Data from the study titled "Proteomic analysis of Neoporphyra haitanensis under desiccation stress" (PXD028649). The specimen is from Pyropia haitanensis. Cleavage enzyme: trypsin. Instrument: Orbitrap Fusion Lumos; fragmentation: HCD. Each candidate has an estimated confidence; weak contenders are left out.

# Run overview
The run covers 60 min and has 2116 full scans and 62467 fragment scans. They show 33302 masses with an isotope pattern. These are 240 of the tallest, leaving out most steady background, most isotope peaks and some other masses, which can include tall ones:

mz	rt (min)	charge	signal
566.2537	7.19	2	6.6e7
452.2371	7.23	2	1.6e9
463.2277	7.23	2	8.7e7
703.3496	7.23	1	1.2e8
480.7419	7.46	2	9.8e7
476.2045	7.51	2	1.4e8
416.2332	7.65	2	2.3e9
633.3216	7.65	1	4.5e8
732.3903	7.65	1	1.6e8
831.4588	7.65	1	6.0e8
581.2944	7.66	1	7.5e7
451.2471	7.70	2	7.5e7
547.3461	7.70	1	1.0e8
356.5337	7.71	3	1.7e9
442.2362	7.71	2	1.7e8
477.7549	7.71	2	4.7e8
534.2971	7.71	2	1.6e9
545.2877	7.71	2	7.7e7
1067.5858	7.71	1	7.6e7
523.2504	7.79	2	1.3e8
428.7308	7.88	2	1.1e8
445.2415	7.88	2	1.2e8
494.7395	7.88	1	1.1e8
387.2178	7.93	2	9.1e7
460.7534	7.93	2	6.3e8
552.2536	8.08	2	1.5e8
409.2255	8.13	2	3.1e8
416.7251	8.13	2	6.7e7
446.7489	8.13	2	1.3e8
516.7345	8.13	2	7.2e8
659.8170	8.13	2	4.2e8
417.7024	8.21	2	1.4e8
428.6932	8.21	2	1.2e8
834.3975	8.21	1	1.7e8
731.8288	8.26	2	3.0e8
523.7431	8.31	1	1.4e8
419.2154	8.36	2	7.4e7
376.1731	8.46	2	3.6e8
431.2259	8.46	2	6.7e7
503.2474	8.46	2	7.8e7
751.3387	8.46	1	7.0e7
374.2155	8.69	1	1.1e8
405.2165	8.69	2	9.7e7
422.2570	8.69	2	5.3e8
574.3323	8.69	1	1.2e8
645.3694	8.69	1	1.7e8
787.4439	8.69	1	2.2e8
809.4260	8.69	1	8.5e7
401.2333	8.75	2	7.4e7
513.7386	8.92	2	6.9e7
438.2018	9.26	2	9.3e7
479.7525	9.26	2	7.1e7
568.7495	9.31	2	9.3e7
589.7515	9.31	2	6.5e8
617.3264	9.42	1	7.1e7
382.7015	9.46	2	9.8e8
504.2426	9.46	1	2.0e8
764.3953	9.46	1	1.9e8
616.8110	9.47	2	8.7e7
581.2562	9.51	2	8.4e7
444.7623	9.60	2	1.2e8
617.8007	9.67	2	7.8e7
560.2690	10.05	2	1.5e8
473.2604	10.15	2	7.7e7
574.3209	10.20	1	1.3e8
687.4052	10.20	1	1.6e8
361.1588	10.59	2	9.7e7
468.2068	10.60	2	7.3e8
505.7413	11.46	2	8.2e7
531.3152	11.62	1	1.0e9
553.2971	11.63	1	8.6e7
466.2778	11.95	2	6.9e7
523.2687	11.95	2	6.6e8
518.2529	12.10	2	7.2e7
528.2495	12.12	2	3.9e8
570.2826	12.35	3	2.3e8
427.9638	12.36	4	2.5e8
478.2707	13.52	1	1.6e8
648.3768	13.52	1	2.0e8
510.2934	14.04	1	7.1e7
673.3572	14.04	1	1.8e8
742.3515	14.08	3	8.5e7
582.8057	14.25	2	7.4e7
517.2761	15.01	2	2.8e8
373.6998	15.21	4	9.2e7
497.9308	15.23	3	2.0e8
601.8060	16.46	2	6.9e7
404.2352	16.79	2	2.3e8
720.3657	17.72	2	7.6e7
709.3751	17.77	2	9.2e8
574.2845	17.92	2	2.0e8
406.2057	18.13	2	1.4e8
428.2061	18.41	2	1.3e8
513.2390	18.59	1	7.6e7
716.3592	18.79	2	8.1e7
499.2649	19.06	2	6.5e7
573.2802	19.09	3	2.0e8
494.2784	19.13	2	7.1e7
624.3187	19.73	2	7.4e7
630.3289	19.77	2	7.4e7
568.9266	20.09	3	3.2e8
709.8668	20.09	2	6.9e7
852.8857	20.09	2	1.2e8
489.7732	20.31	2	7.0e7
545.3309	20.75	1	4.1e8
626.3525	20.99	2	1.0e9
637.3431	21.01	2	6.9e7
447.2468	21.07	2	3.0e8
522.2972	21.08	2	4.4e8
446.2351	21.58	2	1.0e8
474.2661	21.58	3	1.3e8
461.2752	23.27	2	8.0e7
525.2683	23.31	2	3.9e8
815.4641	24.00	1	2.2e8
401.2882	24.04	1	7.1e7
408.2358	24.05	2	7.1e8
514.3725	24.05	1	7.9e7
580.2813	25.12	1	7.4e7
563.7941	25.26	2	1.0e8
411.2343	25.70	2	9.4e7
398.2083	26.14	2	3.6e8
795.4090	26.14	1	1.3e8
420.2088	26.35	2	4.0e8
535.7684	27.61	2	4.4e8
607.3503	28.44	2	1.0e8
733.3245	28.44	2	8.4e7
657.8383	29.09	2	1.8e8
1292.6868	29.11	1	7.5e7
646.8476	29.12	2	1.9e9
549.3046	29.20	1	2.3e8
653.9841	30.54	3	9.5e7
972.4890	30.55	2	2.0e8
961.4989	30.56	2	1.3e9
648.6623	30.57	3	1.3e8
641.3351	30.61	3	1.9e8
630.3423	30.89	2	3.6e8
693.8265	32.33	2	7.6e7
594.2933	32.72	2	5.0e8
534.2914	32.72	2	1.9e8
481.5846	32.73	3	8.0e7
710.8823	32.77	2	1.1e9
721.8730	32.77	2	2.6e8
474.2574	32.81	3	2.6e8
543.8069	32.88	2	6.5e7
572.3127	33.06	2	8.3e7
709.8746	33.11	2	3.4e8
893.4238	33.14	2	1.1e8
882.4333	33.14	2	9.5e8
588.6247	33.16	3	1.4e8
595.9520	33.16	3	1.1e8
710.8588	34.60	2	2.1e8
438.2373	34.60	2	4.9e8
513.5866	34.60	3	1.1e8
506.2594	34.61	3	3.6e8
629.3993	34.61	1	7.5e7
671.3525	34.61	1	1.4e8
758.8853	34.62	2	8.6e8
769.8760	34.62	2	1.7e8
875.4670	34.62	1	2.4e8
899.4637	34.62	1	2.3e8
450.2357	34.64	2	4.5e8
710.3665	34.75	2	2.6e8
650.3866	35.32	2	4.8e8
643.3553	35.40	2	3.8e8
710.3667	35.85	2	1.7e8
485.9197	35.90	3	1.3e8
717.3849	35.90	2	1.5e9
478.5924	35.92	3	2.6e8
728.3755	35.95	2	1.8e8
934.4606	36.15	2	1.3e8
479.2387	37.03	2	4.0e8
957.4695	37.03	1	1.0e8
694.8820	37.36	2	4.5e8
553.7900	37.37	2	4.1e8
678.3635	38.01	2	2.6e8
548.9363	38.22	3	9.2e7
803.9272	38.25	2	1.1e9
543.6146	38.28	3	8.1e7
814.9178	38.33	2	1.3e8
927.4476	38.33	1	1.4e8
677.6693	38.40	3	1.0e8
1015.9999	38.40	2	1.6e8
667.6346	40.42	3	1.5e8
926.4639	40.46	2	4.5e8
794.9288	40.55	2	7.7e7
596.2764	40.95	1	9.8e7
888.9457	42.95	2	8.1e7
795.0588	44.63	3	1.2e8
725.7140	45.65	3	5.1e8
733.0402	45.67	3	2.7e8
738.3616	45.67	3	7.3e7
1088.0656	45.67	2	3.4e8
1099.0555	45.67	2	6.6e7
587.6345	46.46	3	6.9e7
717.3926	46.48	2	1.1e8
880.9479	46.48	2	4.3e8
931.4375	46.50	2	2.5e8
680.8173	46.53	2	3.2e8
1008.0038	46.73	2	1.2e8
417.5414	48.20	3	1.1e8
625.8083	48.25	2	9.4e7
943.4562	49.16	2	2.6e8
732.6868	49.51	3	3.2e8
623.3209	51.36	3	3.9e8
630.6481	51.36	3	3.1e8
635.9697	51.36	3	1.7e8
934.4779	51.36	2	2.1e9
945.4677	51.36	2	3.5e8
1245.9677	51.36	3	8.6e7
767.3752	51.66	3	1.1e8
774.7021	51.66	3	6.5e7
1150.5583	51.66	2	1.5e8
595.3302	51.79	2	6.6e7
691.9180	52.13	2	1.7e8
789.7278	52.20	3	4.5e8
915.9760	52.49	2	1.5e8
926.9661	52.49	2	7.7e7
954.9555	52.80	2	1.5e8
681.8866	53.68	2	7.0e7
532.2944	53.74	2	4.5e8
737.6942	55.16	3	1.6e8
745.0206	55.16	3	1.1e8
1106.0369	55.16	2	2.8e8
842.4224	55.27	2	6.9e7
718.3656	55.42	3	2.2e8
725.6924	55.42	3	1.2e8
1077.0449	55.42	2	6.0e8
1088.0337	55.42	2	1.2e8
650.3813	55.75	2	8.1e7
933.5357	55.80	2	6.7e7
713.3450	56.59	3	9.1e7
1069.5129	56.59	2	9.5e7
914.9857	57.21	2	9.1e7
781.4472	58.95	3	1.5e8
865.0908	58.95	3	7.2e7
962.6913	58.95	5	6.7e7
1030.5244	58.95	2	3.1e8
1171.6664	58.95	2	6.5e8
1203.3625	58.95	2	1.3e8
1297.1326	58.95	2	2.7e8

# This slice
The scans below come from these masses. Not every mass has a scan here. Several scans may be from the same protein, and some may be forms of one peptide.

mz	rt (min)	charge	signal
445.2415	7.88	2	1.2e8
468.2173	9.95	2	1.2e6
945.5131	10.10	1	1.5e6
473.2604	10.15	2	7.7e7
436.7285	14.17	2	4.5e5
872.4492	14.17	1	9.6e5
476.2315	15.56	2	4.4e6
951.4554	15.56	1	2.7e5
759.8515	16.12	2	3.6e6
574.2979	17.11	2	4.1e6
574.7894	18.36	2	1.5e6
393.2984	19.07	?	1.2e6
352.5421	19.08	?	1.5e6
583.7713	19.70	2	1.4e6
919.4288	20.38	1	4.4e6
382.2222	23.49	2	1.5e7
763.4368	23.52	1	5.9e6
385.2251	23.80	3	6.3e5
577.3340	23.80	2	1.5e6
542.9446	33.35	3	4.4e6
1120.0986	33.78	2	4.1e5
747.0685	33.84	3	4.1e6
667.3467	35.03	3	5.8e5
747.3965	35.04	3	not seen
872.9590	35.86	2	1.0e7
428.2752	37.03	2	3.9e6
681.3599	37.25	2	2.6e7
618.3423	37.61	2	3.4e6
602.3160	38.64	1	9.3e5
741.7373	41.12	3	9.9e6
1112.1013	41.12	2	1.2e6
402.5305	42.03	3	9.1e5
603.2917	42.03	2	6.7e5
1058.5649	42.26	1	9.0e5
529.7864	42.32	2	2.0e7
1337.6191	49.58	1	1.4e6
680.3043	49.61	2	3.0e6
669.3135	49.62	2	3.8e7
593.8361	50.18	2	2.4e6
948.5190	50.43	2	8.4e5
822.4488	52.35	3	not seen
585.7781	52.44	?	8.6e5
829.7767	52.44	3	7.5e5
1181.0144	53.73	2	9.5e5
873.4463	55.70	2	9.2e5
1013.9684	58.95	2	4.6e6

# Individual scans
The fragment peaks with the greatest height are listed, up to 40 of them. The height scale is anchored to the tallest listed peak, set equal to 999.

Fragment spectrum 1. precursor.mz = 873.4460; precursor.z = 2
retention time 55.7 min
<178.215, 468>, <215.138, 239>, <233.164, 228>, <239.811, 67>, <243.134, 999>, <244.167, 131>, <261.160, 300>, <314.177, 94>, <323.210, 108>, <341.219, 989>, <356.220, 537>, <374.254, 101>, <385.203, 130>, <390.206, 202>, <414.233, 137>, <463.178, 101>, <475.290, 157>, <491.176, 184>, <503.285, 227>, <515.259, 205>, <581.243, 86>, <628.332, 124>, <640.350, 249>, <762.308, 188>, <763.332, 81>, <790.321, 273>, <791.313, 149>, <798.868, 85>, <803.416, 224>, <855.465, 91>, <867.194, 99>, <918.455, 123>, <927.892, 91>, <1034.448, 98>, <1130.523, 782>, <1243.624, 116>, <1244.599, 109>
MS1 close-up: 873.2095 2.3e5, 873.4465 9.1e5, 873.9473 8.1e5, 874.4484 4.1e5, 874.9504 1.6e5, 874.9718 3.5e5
Labelled peaks: 244.167 (y2); 341.219 (y3); 640.350 (y6); 803.416 (y7); 918.455 (y8); 1130.523 (y10); 1243.624 (y11); 243.134 (b2); 356.220 (b3); 503.285 (b4); 323.210 (y3-H2O); 215.138 (a2); 475.290 (a4); 233.164 (LF-CO internal); 261.160 (LF internal); 390.206 (ELF internal); 491.176 (PDDY internal)
Top candidate: LELFLPDDYPMAPPK
Conf.: confident, 99%
Could also be: none found
From: Uncharacterized protein (I4F81_002030, A0ACC3BNX4, Pyropia yezoensis)

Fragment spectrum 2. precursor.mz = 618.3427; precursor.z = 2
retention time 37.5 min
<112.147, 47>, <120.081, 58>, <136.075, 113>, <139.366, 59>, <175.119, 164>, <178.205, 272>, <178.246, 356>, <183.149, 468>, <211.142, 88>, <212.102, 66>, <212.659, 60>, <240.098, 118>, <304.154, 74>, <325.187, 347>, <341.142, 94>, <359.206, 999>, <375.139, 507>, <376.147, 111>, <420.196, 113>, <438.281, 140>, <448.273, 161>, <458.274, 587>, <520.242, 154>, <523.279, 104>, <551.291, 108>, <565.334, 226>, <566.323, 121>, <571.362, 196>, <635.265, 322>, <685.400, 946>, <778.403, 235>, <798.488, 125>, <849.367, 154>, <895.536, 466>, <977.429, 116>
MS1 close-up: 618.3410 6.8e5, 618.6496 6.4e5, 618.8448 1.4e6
Labelled peaks: 175.119 (y1); 359.206 (y3); 458.274 (y4); 571.362 (y5); 685.400 (y6); 798.488 (y7); 895.536 (y8); 448.273 (y8++); 240.098 (b2); 341.142 (b3); 551.291 (b5); 778.403 (b7); 212.102 (a2); 325.187 (PIN internal)
Top candidate: [-17.0265]-QQTPINIVPSR
Conf.: confident, 99%
Could also be: none found
From: carbonic anhydrase (A0A075WWF4, Pyropia haitanensis)

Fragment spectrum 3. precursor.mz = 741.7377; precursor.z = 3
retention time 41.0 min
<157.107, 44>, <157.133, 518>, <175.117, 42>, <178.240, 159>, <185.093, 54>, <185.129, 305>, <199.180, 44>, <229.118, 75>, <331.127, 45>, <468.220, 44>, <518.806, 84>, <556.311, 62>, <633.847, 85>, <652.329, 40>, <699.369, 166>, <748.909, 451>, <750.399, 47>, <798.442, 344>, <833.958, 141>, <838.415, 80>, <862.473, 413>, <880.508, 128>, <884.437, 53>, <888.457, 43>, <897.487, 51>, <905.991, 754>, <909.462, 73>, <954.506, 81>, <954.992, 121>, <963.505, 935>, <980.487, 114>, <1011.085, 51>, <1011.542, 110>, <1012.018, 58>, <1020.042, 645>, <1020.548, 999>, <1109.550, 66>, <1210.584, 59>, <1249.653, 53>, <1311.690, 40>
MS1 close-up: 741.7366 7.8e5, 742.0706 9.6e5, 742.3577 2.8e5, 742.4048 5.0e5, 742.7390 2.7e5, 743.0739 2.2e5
Labelled peaks: 175.117 (y1); 556.311 (y5); 880.508 (y8); 518.806 (y9++); 633.847 (y11++); 699.369 (y12++); 748.909 (y13++); 798.442 (y14++); 833.958 (y15++); 862.473 (y16++); 905.991 (y17++); 963.505 (y18++); 1020.042 (y19++); 185.129 (b2); 1249.653 (y11-NH3); 897.487 (y17-NH3++); 954.506 (y18-H2O++); 954.992 (y18-NH3++); 1011.542 (y19-NH3++); 157.133 (a2); 229.118 (LD internal); 331.127 (DSGA internal); 1020.548 (y19++ 13C)
Top candidate: ALLDSGAVVMTERPVQPLNGR
Conf.: confident, 99%
Could also be: none found
From: carbonic anhydrase (A0A075WWF4, Pyropia haitanensis)

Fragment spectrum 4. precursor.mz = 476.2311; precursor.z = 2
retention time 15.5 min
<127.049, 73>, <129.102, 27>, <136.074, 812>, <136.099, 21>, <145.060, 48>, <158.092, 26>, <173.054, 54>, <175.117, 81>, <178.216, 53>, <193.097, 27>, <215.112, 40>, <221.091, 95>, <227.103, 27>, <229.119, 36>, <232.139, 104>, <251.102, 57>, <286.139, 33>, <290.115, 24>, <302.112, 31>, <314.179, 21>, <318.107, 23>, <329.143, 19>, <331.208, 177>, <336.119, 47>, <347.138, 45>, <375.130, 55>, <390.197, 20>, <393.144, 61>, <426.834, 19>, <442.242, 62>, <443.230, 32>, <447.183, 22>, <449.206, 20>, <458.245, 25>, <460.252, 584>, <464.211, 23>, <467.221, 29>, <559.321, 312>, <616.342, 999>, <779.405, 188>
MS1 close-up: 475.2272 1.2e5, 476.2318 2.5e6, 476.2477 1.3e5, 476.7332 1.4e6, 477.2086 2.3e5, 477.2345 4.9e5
Labelled peaks: 175.117 (y1); 232.139 (y2); 331.208 (y3); 460.252 (y4); 559.321 (y5); 616.342 (y6); 779.405 (y7); 173.054 (b2); 336.119 (b3); 393.144 (b4); 158.092 (y1-NH3); 215.112 (y2-NH3); 314.179 (y3-NH3); 442.242 (y4-H2O); 443.230 (y4-NH3); 318.107 (b3-H2O); 375.130 (b4-H2O); 145.060 (a2); 467.221 (precursor-H2O++); 193.097 (YG-CO internal); 221.091 (YG internal); 229.119 (VE internal); 286.139 (GVE internal); 449.206 (YGVE internal); 136.074 (immonium Y)
Top candidate: GDYGVEVGR
Conf.: confident, 99%
Could also be: none found
From: Uncharacterized protein (I4F81_001487, A0ACC3BLV0, Pyropia yezoensis)

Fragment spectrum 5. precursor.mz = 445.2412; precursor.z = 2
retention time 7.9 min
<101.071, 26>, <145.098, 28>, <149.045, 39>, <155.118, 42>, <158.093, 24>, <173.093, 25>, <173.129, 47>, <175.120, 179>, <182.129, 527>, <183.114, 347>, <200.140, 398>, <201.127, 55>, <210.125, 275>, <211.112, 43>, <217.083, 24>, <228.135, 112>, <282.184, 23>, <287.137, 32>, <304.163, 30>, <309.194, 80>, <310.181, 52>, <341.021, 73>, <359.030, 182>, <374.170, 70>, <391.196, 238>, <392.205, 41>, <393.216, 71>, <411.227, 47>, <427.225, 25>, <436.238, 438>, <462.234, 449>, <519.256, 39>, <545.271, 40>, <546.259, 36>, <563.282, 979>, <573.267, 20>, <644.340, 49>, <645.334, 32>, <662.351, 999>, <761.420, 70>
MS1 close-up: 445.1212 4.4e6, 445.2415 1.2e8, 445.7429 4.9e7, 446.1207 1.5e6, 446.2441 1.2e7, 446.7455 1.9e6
Labelled peaks: 175.120 (y1); 304.163 (y2); 391.196 (y3); 462.234 (y4); 563.282 (y5); 662.351 (y6); 761.420 (y7); 228.135 (b2); 158.093 (y1-NH3); 287.137 (y2-NH3); 374.170 (y3-NH3); 545.271 (y5-H2O); 546.259 (y5-NH3); 644.340 (y6-H2O); 210.125 (b2-H2O); 211.112 (b2-NH3); 309.194 (b3-H2O); 310.181 (b3-NH3); 411.227 (b4-NH3); 101.071 (a1); 200.140 (a2); 436.238 (precursor-H2O++); 145.098 (TA-CO internal); 173.093 (TA internal); 173.129 (VT-CO internal); 183.114 (VT-H2O internal); 201.127 (VT internal); 217.083 (SE internal)
Top candidate: QVVTASER
Conf.: confident, 99%
Could also be: none found
From: carbonic anhydrase (A0A075WWF4, Pyropia haitanensis)

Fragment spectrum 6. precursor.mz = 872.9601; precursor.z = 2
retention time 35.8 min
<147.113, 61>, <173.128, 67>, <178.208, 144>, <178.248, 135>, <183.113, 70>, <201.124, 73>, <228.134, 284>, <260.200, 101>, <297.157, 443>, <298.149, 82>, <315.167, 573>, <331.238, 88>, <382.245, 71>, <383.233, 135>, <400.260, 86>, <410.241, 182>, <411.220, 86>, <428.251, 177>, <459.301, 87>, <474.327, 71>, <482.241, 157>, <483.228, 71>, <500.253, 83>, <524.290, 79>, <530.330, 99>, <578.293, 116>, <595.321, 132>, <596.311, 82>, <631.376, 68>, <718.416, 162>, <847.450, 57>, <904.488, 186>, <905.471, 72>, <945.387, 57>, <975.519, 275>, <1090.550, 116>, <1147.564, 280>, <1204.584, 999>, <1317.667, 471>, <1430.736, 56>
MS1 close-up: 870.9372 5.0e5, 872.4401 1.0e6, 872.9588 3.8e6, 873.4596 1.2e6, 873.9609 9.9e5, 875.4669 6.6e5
Labelled peaks: 147.113 (y1); 260.200 (y2); 331.238 (y3); 459.301 (y4); 530.330 (y5); 631.376 (y6); 718.416 (y7); 847.450 (y8); 904.488 (y9); 975.519 (y10); 1090.550 (y11); 1147.564 (y12); 1204.584 (y13); 1317.667 (y14); 1430.736 (y15); 228.134 (b2); 315.167 (b3); 428.251 (b4); 297.157 (b3-H2O); 410.241 (b4-H2O); 411.220 (b4-NH3); 400.260 (a4); 173.128 (SL-CO internal); 183.113 (SL-H2O internal); 201.124 (SL internal)
Top candidate: LNSLLGGDAGESTAQALK
Conf.: confident, 99%
Could also be: none found
From: Uncharacterized protein (I4F81_000607, A0ACC3BJ97, Pyropia yezoensis)

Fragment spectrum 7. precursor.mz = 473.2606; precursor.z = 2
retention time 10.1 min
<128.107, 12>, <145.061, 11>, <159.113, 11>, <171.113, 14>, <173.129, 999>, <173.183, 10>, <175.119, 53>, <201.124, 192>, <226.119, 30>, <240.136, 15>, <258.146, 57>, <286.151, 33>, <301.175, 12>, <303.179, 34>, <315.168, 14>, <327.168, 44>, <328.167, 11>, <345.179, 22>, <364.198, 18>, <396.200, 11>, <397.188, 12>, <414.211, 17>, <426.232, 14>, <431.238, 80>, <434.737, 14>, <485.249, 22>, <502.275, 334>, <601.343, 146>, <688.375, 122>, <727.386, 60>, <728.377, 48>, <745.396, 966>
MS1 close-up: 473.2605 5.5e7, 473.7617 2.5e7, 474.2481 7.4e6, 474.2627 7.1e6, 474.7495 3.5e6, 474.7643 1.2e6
Labelled peaks: 175.119 (y1); 303.179 (y2); 431.238 (y3); 502.275 (y4); 601.343 (y5); 301.175 (y5++); 688.375 (y6); 745.396 (y7); 201.124 (b2); 258.146 (b3); 345.179 (b4); 286.151 (y2-NH3); 414.211 (y3-NH3); 485.249 (y4-NH3); 727.386 (y7-H2O); 728.377 (y7-NH3); 364.198 (y7-H2O++); 240.136 (b3-H2O); 327.168 (b4-H2O); 426.232 (b5-H2O); 173.129 (a2); 145.061 (GS internal); 171.113 (LG internal); 315.168 (GSVA internal)
Top candidate: SLGSVAQQR
Conf.: confident, 99%
Could also be: none found
From: carbonic anhydrase (A0A075WWF4, Pyropia haitanensis)

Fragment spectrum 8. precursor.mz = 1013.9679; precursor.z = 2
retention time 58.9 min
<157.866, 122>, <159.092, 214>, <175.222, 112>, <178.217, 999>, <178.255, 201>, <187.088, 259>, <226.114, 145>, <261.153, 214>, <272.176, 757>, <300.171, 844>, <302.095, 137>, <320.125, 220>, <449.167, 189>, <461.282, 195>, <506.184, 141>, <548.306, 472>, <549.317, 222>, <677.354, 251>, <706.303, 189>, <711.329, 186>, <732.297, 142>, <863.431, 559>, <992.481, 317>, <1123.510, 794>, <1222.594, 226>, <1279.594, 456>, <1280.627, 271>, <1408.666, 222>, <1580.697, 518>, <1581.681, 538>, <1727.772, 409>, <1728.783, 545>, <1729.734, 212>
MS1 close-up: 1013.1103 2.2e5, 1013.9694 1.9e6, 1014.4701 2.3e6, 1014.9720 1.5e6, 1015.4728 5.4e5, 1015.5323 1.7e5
Labelled peaks: 261.153 (y2); 461.282 (y4); 548.306 (y5); 677.354 (y6); 863.431 (y7); 992.481 (y8); 1123.510 (y9); 1222.594 (y10); 1279.594 (y11); 1408.666 (y12); 1580.697 (y14); 1727.772 (y15); 300.171 (b2); 272.176 (a2); 320.125 (FGD internal); 449.167 (FGDE internal); 159.092 (immonium W); 1728.783 (y15 13C)
Top candidate: LWFGDEGVMEWESSLNK
Conf.: confident, 99%
Could also be: none found
From: Uncharacterized protein (I4F81_001487, A0ACC3BLV0, Pyropia yezoensis)

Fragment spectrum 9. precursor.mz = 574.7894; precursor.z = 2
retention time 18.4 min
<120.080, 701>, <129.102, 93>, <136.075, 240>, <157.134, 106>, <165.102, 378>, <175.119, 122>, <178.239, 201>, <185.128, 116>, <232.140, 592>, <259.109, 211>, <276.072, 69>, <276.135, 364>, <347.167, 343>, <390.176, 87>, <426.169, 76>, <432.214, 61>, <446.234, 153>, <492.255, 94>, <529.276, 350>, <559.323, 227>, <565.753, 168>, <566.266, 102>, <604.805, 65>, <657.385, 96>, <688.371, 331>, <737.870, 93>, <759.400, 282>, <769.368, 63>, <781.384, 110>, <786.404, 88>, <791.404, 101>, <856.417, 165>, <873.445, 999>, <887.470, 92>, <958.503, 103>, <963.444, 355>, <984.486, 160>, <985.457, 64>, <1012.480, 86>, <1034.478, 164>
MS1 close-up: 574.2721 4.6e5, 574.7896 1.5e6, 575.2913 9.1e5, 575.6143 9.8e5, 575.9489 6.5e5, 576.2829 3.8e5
Labelled peaks: 175.119 (y1); 232.140 (y2); 347.167 (y3); 446.234 (y4); 559.323 (y5); 688.371 (y6); 759.400 (y7); 873.445 (y8); 276.135 (b2); 390.176 (b3); 856.417 (y8-NH3); 984.486 (y9-NH3); 492.255 (y9-H2O++); 259.109 (b2-NH3); 120.080 (immonium F)
Top candidate: FQNAELVN[+0.9840]GR
Conf.: confident, 99%
Could also be: none found
From: Light-harvesting protein (J9V789, Pyropia yezoensis)

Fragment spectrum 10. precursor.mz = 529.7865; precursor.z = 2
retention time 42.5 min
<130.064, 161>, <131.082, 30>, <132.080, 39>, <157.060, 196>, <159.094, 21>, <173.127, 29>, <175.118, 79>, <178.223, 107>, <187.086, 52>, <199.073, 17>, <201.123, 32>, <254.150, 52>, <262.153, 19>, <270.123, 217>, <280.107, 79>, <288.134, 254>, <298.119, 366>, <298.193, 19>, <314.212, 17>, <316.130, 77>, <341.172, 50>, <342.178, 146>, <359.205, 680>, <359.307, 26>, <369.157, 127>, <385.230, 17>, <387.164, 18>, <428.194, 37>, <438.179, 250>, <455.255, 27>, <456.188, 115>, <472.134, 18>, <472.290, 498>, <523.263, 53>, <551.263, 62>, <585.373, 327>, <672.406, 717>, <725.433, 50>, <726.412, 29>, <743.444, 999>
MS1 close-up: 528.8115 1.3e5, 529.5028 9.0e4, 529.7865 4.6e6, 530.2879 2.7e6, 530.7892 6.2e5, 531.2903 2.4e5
Labelled peaks: 175.118 (y1); 262.153 (y2); 359.205 (y3); 472.290 (y4); 585.373 (y5); 672.406 (y6); 743.444 (y7); 316.130 (b2); 387.164 (b3); 342.178 (y3-NH3); 725.433 (y7-H2O); 726.412 (y7-NH3); 298.119 (b2-H2O); 369.157 (b3-H2O); 456.188 (b4-H2O); 288.134 (a2); 173.127 (SL-CO internal); 201.123 (SL internal); 159.094 (immonium W)
Top candidate: EWASLLPSR
Conf.: confident, 99%
Could also be: none found
From: carbonic anhydrase (A0A075WWF4, Pyropia haitanensis)

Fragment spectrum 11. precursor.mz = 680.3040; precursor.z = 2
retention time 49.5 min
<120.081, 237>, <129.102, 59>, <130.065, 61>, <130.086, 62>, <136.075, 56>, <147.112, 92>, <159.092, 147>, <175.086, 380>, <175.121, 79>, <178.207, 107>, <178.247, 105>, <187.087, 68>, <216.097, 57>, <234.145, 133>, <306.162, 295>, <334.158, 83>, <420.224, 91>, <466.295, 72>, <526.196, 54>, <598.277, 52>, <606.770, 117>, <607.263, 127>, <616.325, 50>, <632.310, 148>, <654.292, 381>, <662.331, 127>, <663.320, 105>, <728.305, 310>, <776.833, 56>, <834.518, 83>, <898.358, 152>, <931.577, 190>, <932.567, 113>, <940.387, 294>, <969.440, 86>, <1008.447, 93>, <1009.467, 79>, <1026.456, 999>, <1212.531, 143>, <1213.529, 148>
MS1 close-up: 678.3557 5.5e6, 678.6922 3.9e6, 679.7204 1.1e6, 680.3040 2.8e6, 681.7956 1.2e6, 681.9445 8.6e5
Labelled peaks: 147.112 (y1); 234.145 (y2); 420.224 (y3); 632.310 (y5); 969.440 (y8); 1026.456 (y9); 1212.531 (y10); 606.770 (y10++); 334.158 (b2); 728.305 (b6); 940.387 (b8); 129.102 (y1-H2O); 130.086 (y1-NH3); 1008.447 (y9-H2O); 306.162 (a2); 120.081 (immonium F); 159.092 (immonium W); 1213.529 (y10 13C)
Top candidate: FWGSLDPDWSK plus a sodium ion in place of a proton (+21.982 Da), site not determined
Conf.: probable, 90%
Could also be: none found
From: carbonic anhydrase (A0A075WWF4, Pyropia haitanensis)

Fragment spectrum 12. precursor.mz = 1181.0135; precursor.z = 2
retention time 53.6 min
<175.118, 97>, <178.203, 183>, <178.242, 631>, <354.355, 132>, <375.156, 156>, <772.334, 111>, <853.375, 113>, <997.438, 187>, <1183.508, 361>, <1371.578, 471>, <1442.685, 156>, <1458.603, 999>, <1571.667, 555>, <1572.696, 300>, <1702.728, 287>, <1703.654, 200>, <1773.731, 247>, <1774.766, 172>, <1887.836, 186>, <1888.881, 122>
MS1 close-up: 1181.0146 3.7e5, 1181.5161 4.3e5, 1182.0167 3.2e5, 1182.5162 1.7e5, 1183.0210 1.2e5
Labelled peaks: 175.118 (y1); 853.375 (y7); 997.438 (y9); 1183.508 (y11); 1371.578 (y13); 1458.603 (y14); 1571.667 (y15); 1702.728 (y16); 1773.731 (y17); 1887.836 (y18); 375.156 (b4); 772.334 (b8-H2O)
Top candidate: TSADVNAMLSGMGEGSAMEAFER
Conf.: confident, 99%
Could also be: none found
From: Uncharacterized protein (I4F81_005694, A0ACC3BYZ2, Pyropia yezoensis)

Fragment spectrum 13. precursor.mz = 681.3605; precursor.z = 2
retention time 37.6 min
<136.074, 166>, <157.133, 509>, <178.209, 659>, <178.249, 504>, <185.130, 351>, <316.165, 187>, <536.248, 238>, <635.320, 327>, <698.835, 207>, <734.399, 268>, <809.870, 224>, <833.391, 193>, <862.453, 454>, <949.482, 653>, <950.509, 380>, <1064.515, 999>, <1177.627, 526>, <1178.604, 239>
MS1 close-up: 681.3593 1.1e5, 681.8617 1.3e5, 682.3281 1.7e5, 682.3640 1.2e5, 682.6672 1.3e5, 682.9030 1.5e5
Labelled peaks: 536.248 (y4); 635.320 (y5); 734.399 (y6); 862.453 (y8); 949.482 (y9); 1064.515 (y10); 185.130 (b2); 157.133 (a2)
Top candidate: ALLDSGAVVMTER
Conf.: confident, 99%
Could also be: none found
From: carbonic anhydrase (A0A075WWF4, Pyropia haitanensis)

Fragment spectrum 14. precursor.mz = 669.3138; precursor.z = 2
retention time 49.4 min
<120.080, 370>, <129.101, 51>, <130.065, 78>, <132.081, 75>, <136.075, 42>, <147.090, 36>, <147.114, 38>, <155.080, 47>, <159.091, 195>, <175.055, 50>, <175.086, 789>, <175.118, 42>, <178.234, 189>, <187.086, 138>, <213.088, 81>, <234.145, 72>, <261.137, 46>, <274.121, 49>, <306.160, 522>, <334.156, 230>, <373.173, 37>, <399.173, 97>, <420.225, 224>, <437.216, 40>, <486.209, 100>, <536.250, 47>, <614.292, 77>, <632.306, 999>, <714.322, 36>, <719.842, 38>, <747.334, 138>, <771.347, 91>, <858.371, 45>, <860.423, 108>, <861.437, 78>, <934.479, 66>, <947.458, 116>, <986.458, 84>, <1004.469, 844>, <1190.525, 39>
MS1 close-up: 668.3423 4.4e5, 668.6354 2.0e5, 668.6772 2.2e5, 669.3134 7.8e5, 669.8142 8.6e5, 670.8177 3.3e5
Relative to scan 11, this peptide measures about 21.98 Da lighter. Shared peaks include that scan's b2, y1, y2, y3 and y5. Shifted by that mass: that scan's y8 to 947.458, y9 to 1004.469.
Labelled peaks: 147.114 (y1); 234.145 (y2); 420.225 (y3); 632.306 (y5); 747.334 (y6); 860.423 (y7); 947.458 (y8); 1004.469 (y9); 334.156 (b2); 129.101 (y1-H2O); 614.292 (y5-H2O); 986.458 (y9-H2O); 306.160 (a2); 213.088 (DP internal); 274.121 (WS internal); 373.173 (GSLD internal); 120.080 (immonium F); 159.091 (immonium W)
Top candidate: FWGSLDPDWSK
Conf.: confident, 99%
Could also be: none found
From: carbonic anhydrase (A0A075WWF4, Pyropia haitanensis)

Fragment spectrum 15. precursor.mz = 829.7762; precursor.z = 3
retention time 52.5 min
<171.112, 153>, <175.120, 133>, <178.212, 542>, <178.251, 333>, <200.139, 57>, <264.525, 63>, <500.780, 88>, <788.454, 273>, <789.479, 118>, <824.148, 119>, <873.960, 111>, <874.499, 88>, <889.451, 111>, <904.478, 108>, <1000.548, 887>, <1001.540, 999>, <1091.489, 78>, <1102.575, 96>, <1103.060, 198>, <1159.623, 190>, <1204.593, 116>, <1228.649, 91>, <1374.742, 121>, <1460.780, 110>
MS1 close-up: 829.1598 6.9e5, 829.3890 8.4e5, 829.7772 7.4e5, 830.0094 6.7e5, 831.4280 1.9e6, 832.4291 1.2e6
Labelled peaks: no assignments
Top candidate: unknown

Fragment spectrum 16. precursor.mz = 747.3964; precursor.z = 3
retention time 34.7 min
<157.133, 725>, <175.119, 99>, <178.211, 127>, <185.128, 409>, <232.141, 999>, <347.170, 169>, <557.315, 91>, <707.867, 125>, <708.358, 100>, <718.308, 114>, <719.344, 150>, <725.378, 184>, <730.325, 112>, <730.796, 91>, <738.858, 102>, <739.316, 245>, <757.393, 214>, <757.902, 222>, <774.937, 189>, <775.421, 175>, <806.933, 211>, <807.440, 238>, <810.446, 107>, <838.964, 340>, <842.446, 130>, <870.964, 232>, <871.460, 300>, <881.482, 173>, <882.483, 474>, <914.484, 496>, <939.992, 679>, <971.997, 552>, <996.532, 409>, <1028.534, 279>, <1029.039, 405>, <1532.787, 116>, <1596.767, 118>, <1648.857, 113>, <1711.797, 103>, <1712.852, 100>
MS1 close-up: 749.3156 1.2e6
Relative to scan 3, this peptide measures about 16.98 Da heavier. Shared peaks include scan 3's b2 and y1. Shifted by that mass, divided by the ion's charge: that scan's y12++ to 707.867, y13++ to 757.393, y14++ to 806.933, y16++ to 870.964, y17++ to 914.484.
Labelled peaks: 175.119 (y1); 232.141 (y2); 347.170 (y3); 557.315 (y5); 881.482 (y8); 707.867 (y12++); 757.393 (y13++); 806.933 (y14++); 870.964 (y16++); 914.484 (y17++); 971.997 (y18++); 1028.534 (y19++); 185.128 (b2); 842.446 (b16++); 774.937 (y14-CH4SO++); 838.964 (y16-CH4SO++); 882.483 (y17-CH4SO++); 939.992 (y18-CH4SO++); 996.532 (b19-NH3++); 157.133 (a2); 807.440 (y14++ 13C); 871.460 (y16++ 13C); 1029.039 (y19++ 13C)
Top candidate: ALLDSGAVVM[+15.9949]TERPVQPLN[+0.9840]GR
Conf.: confident, 99%
Could also be: none found
From: carbonic anhydrase (A0A075WWF4, Pyropia haitanensis)

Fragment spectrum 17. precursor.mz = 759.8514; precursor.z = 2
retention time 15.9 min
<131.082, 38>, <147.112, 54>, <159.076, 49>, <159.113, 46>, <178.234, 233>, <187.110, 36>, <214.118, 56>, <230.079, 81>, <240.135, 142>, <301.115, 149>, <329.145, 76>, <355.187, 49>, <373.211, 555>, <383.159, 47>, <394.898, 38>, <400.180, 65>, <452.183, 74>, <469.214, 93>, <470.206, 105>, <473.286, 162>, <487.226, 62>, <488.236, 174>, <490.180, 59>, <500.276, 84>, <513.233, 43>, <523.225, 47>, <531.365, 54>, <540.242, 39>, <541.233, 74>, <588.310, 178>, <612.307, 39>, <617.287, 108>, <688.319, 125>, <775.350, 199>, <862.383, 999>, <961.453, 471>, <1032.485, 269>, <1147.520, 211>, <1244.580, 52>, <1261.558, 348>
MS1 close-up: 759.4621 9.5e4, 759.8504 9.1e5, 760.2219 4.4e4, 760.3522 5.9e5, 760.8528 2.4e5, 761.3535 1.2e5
Labelled peaks: 147.112 (y1); 373.211 (y3); 488.236 (y4); 617.287 (y5); 688.319 (y6); 775.350 (y7); 862.383 (y8); 961.453 (y9); 1032.485 (y10); 1147.520 (y11); 1261.558 (y12); 159.076 (b2); 240.135 (b3-H2O); 540.242 (b6-H2O); 541.233 (b6-NH3); 131.082 (a2); 159.113 (SV-CO internal); 187.110 (SV internal); 214.118 (VN internal); 230.079 (ND internal); 301.115 (NDA internal); 329.145 (VND internal)
Top candidate: ASVNDAVSSAEDPEK
Conf.: confident, 99%
Could also be: none found
From: Uncharacterized protein (I4F81_005694, A0ACC3BYZ2, Pyropia yezoensis)

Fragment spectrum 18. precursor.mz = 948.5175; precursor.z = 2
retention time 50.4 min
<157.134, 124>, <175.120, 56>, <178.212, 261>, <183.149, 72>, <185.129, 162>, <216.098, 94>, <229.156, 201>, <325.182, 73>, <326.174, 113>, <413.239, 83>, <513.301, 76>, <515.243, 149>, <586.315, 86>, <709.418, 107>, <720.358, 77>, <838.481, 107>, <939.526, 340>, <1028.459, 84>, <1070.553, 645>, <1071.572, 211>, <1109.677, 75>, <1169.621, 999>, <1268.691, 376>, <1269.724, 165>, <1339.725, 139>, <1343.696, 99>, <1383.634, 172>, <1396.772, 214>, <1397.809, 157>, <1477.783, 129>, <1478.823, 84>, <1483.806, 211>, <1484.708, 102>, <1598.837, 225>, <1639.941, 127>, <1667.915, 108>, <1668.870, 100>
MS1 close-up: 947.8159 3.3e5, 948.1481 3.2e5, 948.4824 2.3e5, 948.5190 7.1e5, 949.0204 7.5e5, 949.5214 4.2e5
Against scan 13, the neutral mass is about 534.31 Da heavier. The peaks in common include that scan's b2. Shifted by that mass: that scan's y4 to 1070.553 (y9 here), y5 to 1169.621 (y10 here), y6 to 1268.691 (y11 here), y8 to 1396.772 (y13 here), y9 to 1483.806 (y14 here).
Labelled peaks: 229.156 (y2); 838.481 (y7); 939.526 (y8); 1070.553 (y9); 1169.621 (y10); 1268.691 (y11); 1339.725 (y12); 1396.772 (y13); 1483.806 (y14); 1598.837 (y15); 185.129 (b2); 413.239 (b4); 1343.696 (b13); 157.134 (a2); 216.098 (SGA internal)
Top candidate: ALLDSGAVVMTERPVQPL
Conf.: confident, 99%
Could also be: none found
From: carbonic anhydrase (A0A075WWF4, Pyropia haitanensis)

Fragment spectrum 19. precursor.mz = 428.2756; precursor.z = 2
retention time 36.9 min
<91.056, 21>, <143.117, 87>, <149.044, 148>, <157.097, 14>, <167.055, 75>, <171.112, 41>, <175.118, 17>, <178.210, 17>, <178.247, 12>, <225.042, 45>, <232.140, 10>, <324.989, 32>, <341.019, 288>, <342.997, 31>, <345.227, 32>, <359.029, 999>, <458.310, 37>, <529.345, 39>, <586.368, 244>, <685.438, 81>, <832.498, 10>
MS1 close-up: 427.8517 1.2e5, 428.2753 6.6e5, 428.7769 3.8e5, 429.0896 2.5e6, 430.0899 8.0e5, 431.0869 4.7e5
Labelled peaks: 175.118 (y1); 232.140 (y2); 345.227 (y3); 458.310 (y4); 529.345 (y5); 586.368 (y6); 685.438 (y7); 171.112 (b2); 143.117 (a2)
Top candidate: GLVGAIIGR
Conf.: confident, 99%
Could also be: none found
From: Uncharacterized protein (I4F81_001487, A0ACC3BLV0, Pyropia yezoensis)

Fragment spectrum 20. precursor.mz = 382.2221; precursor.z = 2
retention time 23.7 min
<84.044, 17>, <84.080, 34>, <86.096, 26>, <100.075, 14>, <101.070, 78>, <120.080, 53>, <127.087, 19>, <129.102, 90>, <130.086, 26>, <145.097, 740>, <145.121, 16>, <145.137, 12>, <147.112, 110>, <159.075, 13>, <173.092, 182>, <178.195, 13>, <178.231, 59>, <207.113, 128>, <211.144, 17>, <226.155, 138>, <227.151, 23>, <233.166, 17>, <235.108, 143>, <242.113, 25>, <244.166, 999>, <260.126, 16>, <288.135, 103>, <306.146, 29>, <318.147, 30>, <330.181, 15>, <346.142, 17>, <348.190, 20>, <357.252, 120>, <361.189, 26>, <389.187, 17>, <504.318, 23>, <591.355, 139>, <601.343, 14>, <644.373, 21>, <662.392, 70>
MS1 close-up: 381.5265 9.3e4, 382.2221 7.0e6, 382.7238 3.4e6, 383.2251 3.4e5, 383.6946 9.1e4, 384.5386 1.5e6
Labelled peaks: 147.112 (y1); 244.166 (y2); 357.252 (y3); 504.318 (y4); 591.355 (y5); 662.392 (y6); 173.092 (b2); 260.126 (b3); 129.102 (y1-H2O); 130.086 (y1-NH3); 226.155 (y2-H2O); 644.373 (y6-H2O); 242.113 (b3-H2O); 389.187 (b4-H2O); 145.097 (a2); 159.075 (AS internal); 207.113 (SF-CO internal); 211.144 (LP internal); 235.108 (SF internal); 288.135 (ASF-H2O internal); 306.146 (ASF internal); 84.080 (immonium K-NH3); 86.096 (immonium L/I); 120.080 (immonium F)
Top candidate: TASFLPK
Conf.: confident, 99%
Could also be: none found
From: carbonic anhydrase (A0A075WWF4, Pyropia haitanensis)

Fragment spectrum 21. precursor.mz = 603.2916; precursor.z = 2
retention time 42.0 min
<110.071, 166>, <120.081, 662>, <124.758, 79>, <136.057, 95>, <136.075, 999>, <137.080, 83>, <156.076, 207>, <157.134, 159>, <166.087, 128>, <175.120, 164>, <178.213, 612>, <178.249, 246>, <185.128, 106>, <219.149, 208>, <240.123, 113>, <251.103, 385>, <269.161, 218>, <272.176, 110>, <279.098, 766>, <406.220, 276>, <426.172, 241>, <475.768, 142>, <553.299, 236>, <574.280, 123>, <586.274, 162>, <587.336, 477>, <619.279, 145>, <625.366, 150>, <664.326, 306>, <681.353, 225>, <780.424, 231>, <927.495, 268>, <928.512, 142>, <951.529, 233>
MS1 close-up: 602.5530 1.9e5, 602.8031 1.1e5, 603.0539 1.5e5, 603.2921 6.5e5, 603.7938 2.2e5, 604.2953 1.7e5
Labelled peaks: 156.076 (y1); 269.161 (y2); 406.220 (y3); 553.299 (y4); 681.353 (y5); 780.424 (y6); 927.495 (y7); 279.098 (b2); 426.172 (b3); 664.326 (y5-NH3); 251.103 (a2); 110.071 (immonium H); 120.081 (immonium F); 136.075 (immonium Y); 137.080 (immonium Y 13C)
Top candidate: YDFVQFHLH
Conf.: confident, 99%
Could also be: none found
From: carbonic anhydrase (A0A075WWF4, Pyropia haitanensis)

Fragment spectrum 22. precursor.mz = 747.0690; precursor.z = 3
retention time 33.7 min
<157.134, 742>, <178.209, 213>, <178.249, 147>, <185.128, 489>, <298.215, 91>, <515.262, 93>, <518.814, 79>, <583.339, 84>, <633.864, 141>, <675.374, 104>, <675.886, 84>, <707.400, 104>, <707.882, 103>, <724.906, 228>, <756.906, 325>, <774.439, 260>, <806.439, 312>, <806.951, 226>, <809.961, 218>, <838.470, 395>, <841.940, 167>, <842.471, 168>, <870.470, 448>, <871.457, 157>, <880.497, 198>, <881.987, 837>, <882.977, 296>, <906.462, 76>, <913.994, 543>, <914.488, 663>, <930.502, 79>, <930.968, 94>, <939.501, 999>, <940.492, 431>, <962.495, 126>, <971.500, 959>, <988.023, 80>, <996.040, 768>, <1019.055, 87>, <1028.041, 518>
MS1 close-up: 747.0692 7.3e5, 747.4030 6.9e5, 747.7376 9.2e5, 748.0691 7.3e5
Relative to scan 16, this peptide measures about 0.98 Da lighter. Recurring here: that scan's b2. Moved by the same mass, divided by the ion's charge: scan 16's y8 to 880.497, y13++ to 756.906, y14++ to 806.439, y16++ to 870.470, y17++ to 913.994.
Labelled peaks: 880.497 (y8); 518.814 (y9++); 583.339 (y10++); 633.864 (y11++); 756.906 (y13++); 806.439 (y14++); 841.940 (y15++); 870.470 (y16++); 913.994 (y17++); 971.500 (y18++); 1028.041 (y19++); 185.128 (b2); 298.215 (b3); 724.906 (y13-CH4SO++); 774.439 (y14-CH4SO++); 809.961 (y15-CH4SO++); 838.470 (y16-CH4SO++); 881.987 (y17-CH4SO++); 939.501 (y18-CH4SO++); 962.495 (y18-H2O++); 1019.055 (y19-H2O++); 996.040 (b19-NH3++); 157.134 (a2); 914.488 (y17++ 13C)
Top candidate: ALLDSGAVVM[+15.9949]TERPVQPLNGR
Conf.: probable, 90%
Could also be: none found
From: carbonic anhydrase (A0A075WWF4, Pyropia haitanensis)

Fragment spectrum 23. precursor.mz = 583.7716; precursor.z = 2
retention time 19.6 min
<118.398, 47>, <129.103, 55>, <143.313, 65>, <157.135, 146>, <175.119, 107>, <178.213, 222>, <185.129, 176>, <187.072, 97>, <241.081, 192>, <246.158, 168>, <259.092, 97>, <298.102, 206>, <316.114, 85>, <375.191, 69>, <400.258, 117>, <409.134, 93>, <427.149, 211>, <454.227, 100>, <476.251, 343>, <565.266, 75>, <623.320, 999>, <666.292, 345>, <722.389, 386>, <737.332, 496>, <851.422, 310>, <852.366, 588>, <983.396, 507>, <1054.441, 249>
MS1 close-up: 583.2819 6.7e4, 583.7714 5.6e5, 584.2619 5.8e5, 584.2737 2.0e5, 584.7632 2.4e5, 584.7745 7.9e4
Labelled peaks: 175.119 (y1); 246.158 (y2); 375.191 (y3); 476.251 (y4); 623.320 (y5); 722.389 (y6); 851.422 (y7); 187.072 (b2); 316.114 (b3); 298.102 (b3-H2O); 427.149 (b4-H2O); 241.081 (EE-H2O internal); 259.092 (EE internal)
Top candidate: EGEEVFTEAR
Conf.: confident, 99%
Could also be: none found
From: Uncharacterized protein (I4F81_011502, A0ACC3CFZ5, Pyropia yezoensis)

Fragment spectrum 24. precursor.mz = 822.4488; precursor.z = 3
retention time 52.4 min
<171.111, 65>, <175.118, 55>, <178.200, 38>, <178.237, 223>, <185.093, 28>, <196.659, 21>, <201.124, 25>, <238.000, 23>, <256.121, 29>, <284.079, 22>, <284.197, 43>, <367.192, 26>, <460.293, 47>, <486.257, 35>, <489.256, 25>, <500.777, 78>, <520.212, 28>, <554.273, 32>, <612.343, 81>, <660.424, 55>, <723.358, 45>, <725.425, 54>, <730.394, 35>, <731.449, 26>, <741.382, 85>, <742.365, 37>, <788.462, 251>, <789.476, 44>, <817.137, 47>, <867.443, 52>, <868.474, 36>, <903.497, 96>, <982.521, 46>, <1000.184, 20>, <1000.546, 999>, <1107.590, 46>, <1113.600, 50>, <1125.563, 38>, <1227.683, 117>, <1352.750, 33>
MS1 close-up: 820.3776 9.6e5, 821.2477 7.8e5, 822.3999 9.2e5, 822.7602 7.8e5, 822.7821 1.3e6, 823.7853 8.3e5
Labelled peaks: 175.118 (y1); 460.293 (y4); 731.449 (y7); 788.462 (y8); 903.497 (y9); 1000.546 (y10); 500.777 (y10++); 1227.683 (y12); 171.111 (b2); 284.197 (b3); 486.257 (b5); 741.382 (b8); 1125.563 (b12); 982.521 (y10-H2O); 723.358 (b8-H2O); 185.093 (PS internal); 201.124 (LS internal)
Top candidate: AVLSDPSAPLSSINIPDGATVSVVR
Conf.: confident, 99%
Could also be: none found
From: Uncharacterized protein (I4F81_008869, A0ACC3C8T5, Pyropia yezoensis)

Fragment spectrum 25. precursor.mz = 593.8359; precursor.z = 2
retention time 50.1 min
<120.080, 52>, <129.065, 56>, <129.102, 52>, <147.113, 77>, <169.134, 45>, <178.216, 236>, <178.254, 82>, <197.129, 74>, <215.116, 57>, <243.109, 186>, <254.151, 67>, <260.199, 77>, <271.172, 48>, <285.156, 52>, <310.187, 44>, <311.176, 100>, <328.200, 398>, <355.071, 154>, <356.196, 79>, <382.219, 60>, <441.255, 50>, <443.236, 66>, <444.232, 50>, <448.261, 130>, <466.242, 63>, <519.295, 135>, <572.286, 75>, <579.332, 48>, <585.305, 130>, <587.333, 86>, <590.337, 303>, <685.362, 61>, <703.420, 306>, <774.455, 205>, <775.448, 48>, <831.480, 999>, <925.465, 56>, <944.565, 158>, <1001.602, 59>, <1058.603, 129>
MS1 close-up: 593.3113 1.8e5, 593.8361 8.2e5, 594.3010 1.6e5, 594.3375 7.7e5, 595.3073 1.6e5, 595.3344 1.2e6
Labelled peaks: 147.113 (y1); 260.199 (y2); 448.261 (y4); 519.295 (y5); 590.337 (y6); 703.420 (y7); 774.455 (y8); 831.480 (y9); 944.565 (y10); 1058.603 (y12); 129.065 (b2); 243.109 (b4); 356.196 (b5); 129.102 (y1-H2O); 466.242 (b7-H2O); 579.332 (b8-H2O); 215.116 (a4); 328.200 (a5); 285.156 (GGLG internal)
Top candidate: GAGGLGALAAGMLK
Conf.: confident, 99%
Could also be: none found
From: Uncharacterized protein (I4F81_000607, A0ACC3BJ97, Pyropia yezoensis)

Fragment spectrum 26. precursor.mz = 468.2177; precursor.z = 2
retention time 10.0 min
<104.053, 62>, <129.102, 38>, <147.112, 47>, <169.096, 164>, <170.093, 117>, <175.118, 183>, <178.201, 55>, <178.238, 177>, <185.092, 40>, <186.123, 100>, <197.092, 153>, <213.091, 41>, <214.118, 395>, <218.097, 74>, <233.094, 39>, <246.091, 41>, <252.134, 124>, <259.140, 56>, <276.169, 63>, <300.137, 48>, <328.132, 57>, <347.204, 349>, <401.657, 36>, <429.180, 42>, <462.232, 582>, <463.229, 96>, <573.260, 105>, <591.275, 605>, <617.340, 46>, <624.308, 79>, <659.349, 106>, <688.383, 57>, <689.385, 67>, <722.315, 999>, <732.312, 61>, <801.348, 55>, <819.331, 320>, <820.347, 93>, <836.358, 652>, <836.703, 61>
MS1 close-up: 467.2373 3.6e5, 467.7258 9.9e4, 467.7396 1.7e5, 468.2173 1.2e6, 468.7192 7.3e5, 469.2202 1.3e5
Labelled peaks: 175.118 (y1); 276.169 (y2); 347.204 (y3); 462.232 (y4); 591.275 (y5); 722.315 (y6); 836.358 (y7); 214.118 (b2); 259.140 (y2-NH3); 573.260 (y5-H2O); 819.331 (y7-NH3); 197.092 (b2-NH3); 328.132 (b3-NH3); 186.123 (a2); 218.097 (NM-CO internal); 246.091 (NM internal); 104.053 (immonium M)
Top candidate: VNMEDATR
Conf.: confident, 99%
Could also be: none found
From: Uncharacterized protein (I4F81_008869, A0ACC3C8T5, Pyropia yezoensis)

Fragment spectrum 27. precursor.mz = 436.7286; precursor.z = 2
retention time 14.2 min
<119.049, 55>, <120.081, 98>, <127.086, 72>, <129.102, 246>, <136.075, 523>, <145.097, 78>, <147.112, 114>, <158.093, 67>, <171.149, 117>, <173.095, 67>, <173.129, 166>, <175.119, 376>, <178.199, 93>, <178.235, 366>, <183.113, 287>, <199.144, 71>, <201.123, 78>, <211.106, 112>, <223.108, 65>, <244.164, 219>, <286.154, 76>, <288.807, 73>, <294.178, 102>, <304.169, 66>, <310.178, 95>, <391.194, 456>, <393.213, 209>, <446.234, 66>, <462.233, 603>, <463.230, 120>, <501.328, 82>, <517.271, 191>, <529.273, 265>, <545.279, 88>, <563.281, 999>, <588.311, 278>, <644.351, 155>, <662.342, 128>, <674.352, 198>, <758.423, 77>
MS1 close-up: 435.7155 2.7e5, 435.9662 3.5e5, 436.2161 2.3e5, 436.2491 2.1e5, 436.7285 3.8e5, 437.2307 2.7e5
Compared with scan 5, this peptide measures about 17.03 Da lighter. Recurring here: that scan's y1, y3, y4, y5 and y6. Moved by the same mass: scan 5's b2 to 211.106.
Labelled peaks: 175.119 (y1); 391.194 (y3); 462.233 (y4); 563.281 (y5); 662.342 (y6); 211.106 (b2); 310.178 (b3); 158.093 (y1-NH3); 286.154 (y2-H2O); 223.108 (y4-NH3++); 393.213 (b4-H2O); 183.113 (a2); 171.149 (VV-CO internal); 173.129 (VT-CO internal); 199.144 (VV internal); 201.123 (VT internal)
Top candidate: [-17.0265]-QVVTASER
Conf.: confident, 99%
Could also be: none found
From: carbonic anhydrase (A0A075WWF4, Pyropia haitanensis)

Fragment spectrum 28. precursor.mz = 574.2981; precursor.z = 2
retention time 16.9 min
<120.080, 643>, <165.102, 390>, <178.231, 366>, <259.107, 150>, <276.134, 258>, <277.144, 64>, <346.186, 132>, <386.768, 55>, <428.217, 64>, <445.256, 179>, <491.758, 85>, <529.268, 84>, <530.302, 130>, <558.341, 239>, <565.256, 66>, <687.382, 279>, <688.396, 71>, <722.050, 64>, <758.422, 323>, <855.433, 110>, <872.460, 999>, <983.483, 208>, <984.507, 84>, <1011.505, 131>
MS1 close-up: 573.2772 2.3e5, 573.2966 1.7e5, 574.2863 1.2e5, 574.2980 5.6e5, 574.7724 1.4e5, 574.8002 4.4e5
Against scan 9, the neutral mass is about 0.98 Da lighter. Shared peaks include scan 9's b2. Shifted by that mass: scan 9's y3 to 346.186, y4 to 445.256, y5 to 558.341, y6 to 687.382, y7 to 758.422.
Labelled peaks: 346.186 (y3); 445.256 (y4); 558.341 (y5); 687.382 (y6); 758.422 (y7); 872.460 (y8); 276.134 (b2); 855.433 (y8-NH3); 491.758 (y9-H2O++); 259.107 (b2-NH3); 428.217 (NAEL internal); 120.080 (immonium F)
Top candidate: FQNAELVNGR
Conf.: confident, 99%
Could also be: none found
From: Light-harvesting protein (J9V789, Pyropia yezoensis)

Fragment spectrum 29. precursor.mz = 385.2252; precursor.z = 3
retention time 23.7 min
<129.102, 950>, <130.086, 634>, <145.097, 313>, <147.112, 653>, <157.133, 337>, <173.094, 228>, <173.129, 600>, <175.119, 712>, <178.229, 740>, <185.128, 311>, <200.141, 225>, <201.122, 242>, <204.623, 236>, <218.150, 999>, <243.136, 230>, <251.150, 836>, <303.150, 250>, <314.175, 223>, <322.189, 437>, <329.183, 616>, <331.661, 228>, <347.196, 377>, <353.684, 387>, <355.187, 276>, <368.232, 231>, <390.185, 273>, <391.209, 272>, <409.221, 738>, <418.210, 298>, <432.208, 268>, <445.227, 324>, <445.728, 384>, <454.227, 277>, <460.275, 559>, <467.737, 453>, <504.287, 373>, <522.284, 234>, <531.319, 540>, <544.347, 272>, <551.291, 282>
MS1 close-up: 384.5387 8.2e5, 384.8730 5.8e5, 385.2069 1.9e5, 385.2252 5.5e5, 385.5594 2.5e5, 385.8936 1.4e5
Labelled peaks: 147.112 (y1); 218.150 (y2); 347.196 (y3); 460.275 (y4); 531.319 (y5); 251.150 (b2); 322.189 (b3); 409.221 (b4); 504.287 (b10++); 129.102 (y1-H2O); 130.086 (y1-NH3); 200.141 (y2-H2O); 201.122 (y2-NH3); 329.183 (y3-H2O); 391.209 (b4-H2O); 145.097 (TA-CO internal); 157.133 (AL-CO internal); 173.094 (TA internal); 185.128 (AL internal); 243.136 (LE internal)
Top candidate: LHASLTALEAK
Conf.: confident, 99%
Could also be: none found
From: Uncharacterized protein (I4F81_005694, A0ACC3BYZ2, Pyropia yezoensis)

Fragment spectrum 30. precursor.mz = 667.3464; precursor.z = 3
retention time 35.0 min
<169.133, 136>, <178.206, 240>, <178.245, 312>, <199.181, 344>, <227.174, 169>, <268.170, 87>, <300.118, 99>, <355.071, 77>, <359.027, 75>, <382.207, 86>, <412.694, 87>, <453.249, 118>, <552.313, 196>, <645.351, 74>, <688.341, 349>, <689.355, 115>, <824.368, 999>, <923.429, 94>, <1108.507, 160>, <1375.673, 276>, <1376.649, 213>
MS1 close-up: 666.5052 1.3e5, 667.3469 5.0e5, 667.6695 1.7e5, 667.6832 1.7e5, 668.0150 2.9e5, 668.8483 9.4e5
Labelled peaks: 824.368 (y7); 412.694 (y7++); 923.429 (y8); 1108.507 (y10); 1375.673 (y13); 688.341 (y13++); 227.174 (b2); 199.181 (a2); 300.118 (SDP internal); 382.207 (PGIN internal); 453.249 (PGINA internal); 552.313 (PGINAV internal)
Top candidate: LLSDPVPGINAVPHDDNAR
Conf.: probable, 90%
Could also be: none found
From: Uncharacterized protein (I4F81_002030, A0ACC3BNX4, Pyropia yezoensis)

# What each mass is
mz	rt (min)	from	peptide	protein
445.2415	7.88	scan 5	QVVTASER	carbonic anhydrase (A0A075WWF4)
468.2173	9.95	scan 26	VNMEDATR	Uncharacterized protein (A0ACC3C8T5)
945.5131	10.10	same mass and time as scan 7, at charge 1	SLGSVAQQR	carbonic anhydrase (A0A075WWF4)
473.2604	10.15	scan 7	SLGSVAQQR	carbonic anhydrase (A0A075WWF4)
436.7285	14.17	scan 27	[-17.0265]-QVVTASER	carbonic anhydrase (A0A075WWF4)
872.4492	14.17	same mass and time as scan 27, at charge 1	[-17.0265]-QVVTASER	carbonic anhydrase (A0A075WWF4)
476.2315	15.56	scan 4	GDYGVEVGR	Uncharacterized protein (A0ACC3BLV0)
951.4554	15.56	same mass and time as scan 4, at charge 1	GDYGVEVGR	Uncharacterized protein (A0ACC3BLV0)
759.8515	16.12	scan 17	ASVNDAVSSAEDPEK	Uncharacterized protein (A0ACC3BYZ2)
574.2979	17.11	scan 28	FQNAELVNGR	Light-harvesting protein (J9V789)
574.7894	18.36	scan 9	FQNAELVN[+0.9840]GR	Light-harvesting protein (J9V789)
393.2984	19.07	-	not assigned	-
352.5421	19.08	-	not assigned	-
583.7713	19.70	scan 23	EGEEVFTEAR	Uncharacterized protein (A0ACC3CFZ5)
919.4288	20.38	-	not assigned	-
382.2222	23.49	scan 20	TASFLPK	carbonic anhydrase (A0A075WWF4)
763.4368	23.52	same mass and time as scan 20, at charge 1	TASFLPK	carbonic anhydrase (A0A075WWF4)
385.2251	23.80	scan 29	LHASLTALEAK	Uncharacterized protein (A0ACC3BYZ2)
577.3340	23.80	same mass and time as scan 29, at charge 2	LHASLTALEAK	Uncharacterized protein (A0ACC3BYZ2)
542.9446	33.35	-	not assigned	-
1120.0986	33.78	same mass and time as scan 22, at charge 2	ALLDSGAVVM[+15.9949]TERPVQPLNGR	carbonic anhydrase (A0A075WWF4)
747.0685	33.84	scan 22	ALLDSGAVVM[+15.9949]TERPVQPLNGR	carbonic anhydrase (A0A075WWF4)
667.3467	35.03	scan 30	LLSDPVPGINAVPHDDNAR	Uncharacterized protein (A0ACC3BNX4)
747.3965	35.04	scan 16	ALLDSGAVVM[+15.9949]TERPVQPLN[+0.9840]GR	carbonic anhydrase (A0A075WWF4)
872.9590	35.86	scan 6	LNSLLGGDAGESTAQALK	Uncharacterized protein (A0ACC3BJ97)
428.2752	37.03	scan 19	GLVGAIIGR	Uncharacterized protein (A0ACC3BLV0)
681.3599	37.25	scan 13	ALLDSGAVVMTER	carbonic anhydrase (A0A075WWF4)
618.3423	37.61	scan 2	[-17.0265]-QQTPINIVPSR	carbonic anhydrase (A0A075WWF4)
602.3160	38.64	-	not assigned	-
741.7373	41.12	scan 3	ALLDSGAVVMTERPVQPLNGR	carbonic anhydrase (A0A075WWF4)
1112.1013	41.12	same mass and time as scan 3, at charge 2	ALLDSGAVVMTERPVQPLNGR	carbonic anhydrase (A0A075WWF4)
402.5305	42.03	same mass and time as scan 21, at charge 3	YDFVQFHLH	carbonic anhydrase (A0A075WWF4)
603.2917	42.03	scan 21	YDFVQFHLH	carbonic anhydrase (A0A075WWF4)
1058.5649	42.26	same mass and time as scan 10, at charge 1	EWASLLPSR	carbonic anhydrase (A0A075WWF4)
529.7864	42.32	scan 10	EWASLLPSR	carbonic anhydrase (A0A075WWF4)
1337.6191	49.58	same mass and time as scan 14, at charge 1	FWGSLDPDWSK	carbonic anhydrase (A0A075WWF4)
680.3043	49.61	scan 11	FWGSLDPDWSK with a sodium ion in place of a proton (+21.982 Da); the site is not settled	carbonic anhydrase (A0A075WWF4)
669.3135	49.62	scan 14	FWGSLDPDWSK	carbonic anhydrase (A0A075WWF4)
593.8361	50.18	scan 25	GAGGLGALAAGMLK	Uncharacterized protein (A0ACC3BJ97)
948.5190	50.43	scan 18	ALLDSGAVVMTERPVQPL	carbonic anhydrase (A0A075WWF4)
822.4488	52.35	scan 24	AVLSDPSAPLSSINIPDGATVSVVR	Uncharacterized protein (A0ACC3C8T5)
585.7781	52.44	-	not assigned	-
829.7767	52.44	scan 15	not assigned	-
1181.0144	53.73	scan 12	TSADVNAMLSGMGEGSAMEAFER	Uncharacterized protein (A0ACC3BYZ2)
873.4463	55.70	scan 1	LELFLPDDYPMAPPK	Uncharacterized protein (A0ACC3BNX4)
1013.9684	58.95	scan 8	LWFGDEGVMEWESSLNK	Uncharacterized protein (A0ACC3BLV0)

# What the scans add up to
- Scans 1 and 30: 2 peptides of Uncharacterized protein (I4F81_002030, A0ACC3BNX4, Pyropia yezoensis). These scans cover residues 134-152 and 173-187 of its 273 residues.
- Scans 2, 3, 5, 7, 10, 11, 13, 14, 16, 18, 20, 21, 22 and 27: 10 peptides of carbonic anhydrase (A0A075WWF4, Pyropia haitanensis). These scans cover residues 47-57, 63-73, 79-94, 120-128, 199-207, 233-240 and 248-268 of its 275 residues.
- Scans 4, 8 and 19: 3 peptides of Uncharacterized protein (I4F81_001487, A0ACC3BLV0, Pyropia yezoensis). These scans cover residues 72-80, 145-153 and 171-187 of its 192 residues.
- Scans 6 and 25: 2 peptides of Uncharacterized protein (I4F81_000607, A0ACC3BJ97, Pyropia yezoensis). These scans cover residues 4-21 and 149-162 of its 163 residues.
- Scans 12, 17 and 29: 3 peptides of Uncharacterized protein (I4F81_005694, A0ACC3BYZ2, Pyropia yezoensis). These scans cover residues 62-76, 167-177 and 197-219 of its 321 residues.
- Scans 24 and 26: 2 peptides of Uncharacterized protein (I4F81_008869, A0ACC3C8T5, Pyropia yezoensis). These scans cover residues 50-74 and 412-419 of its 576 residues.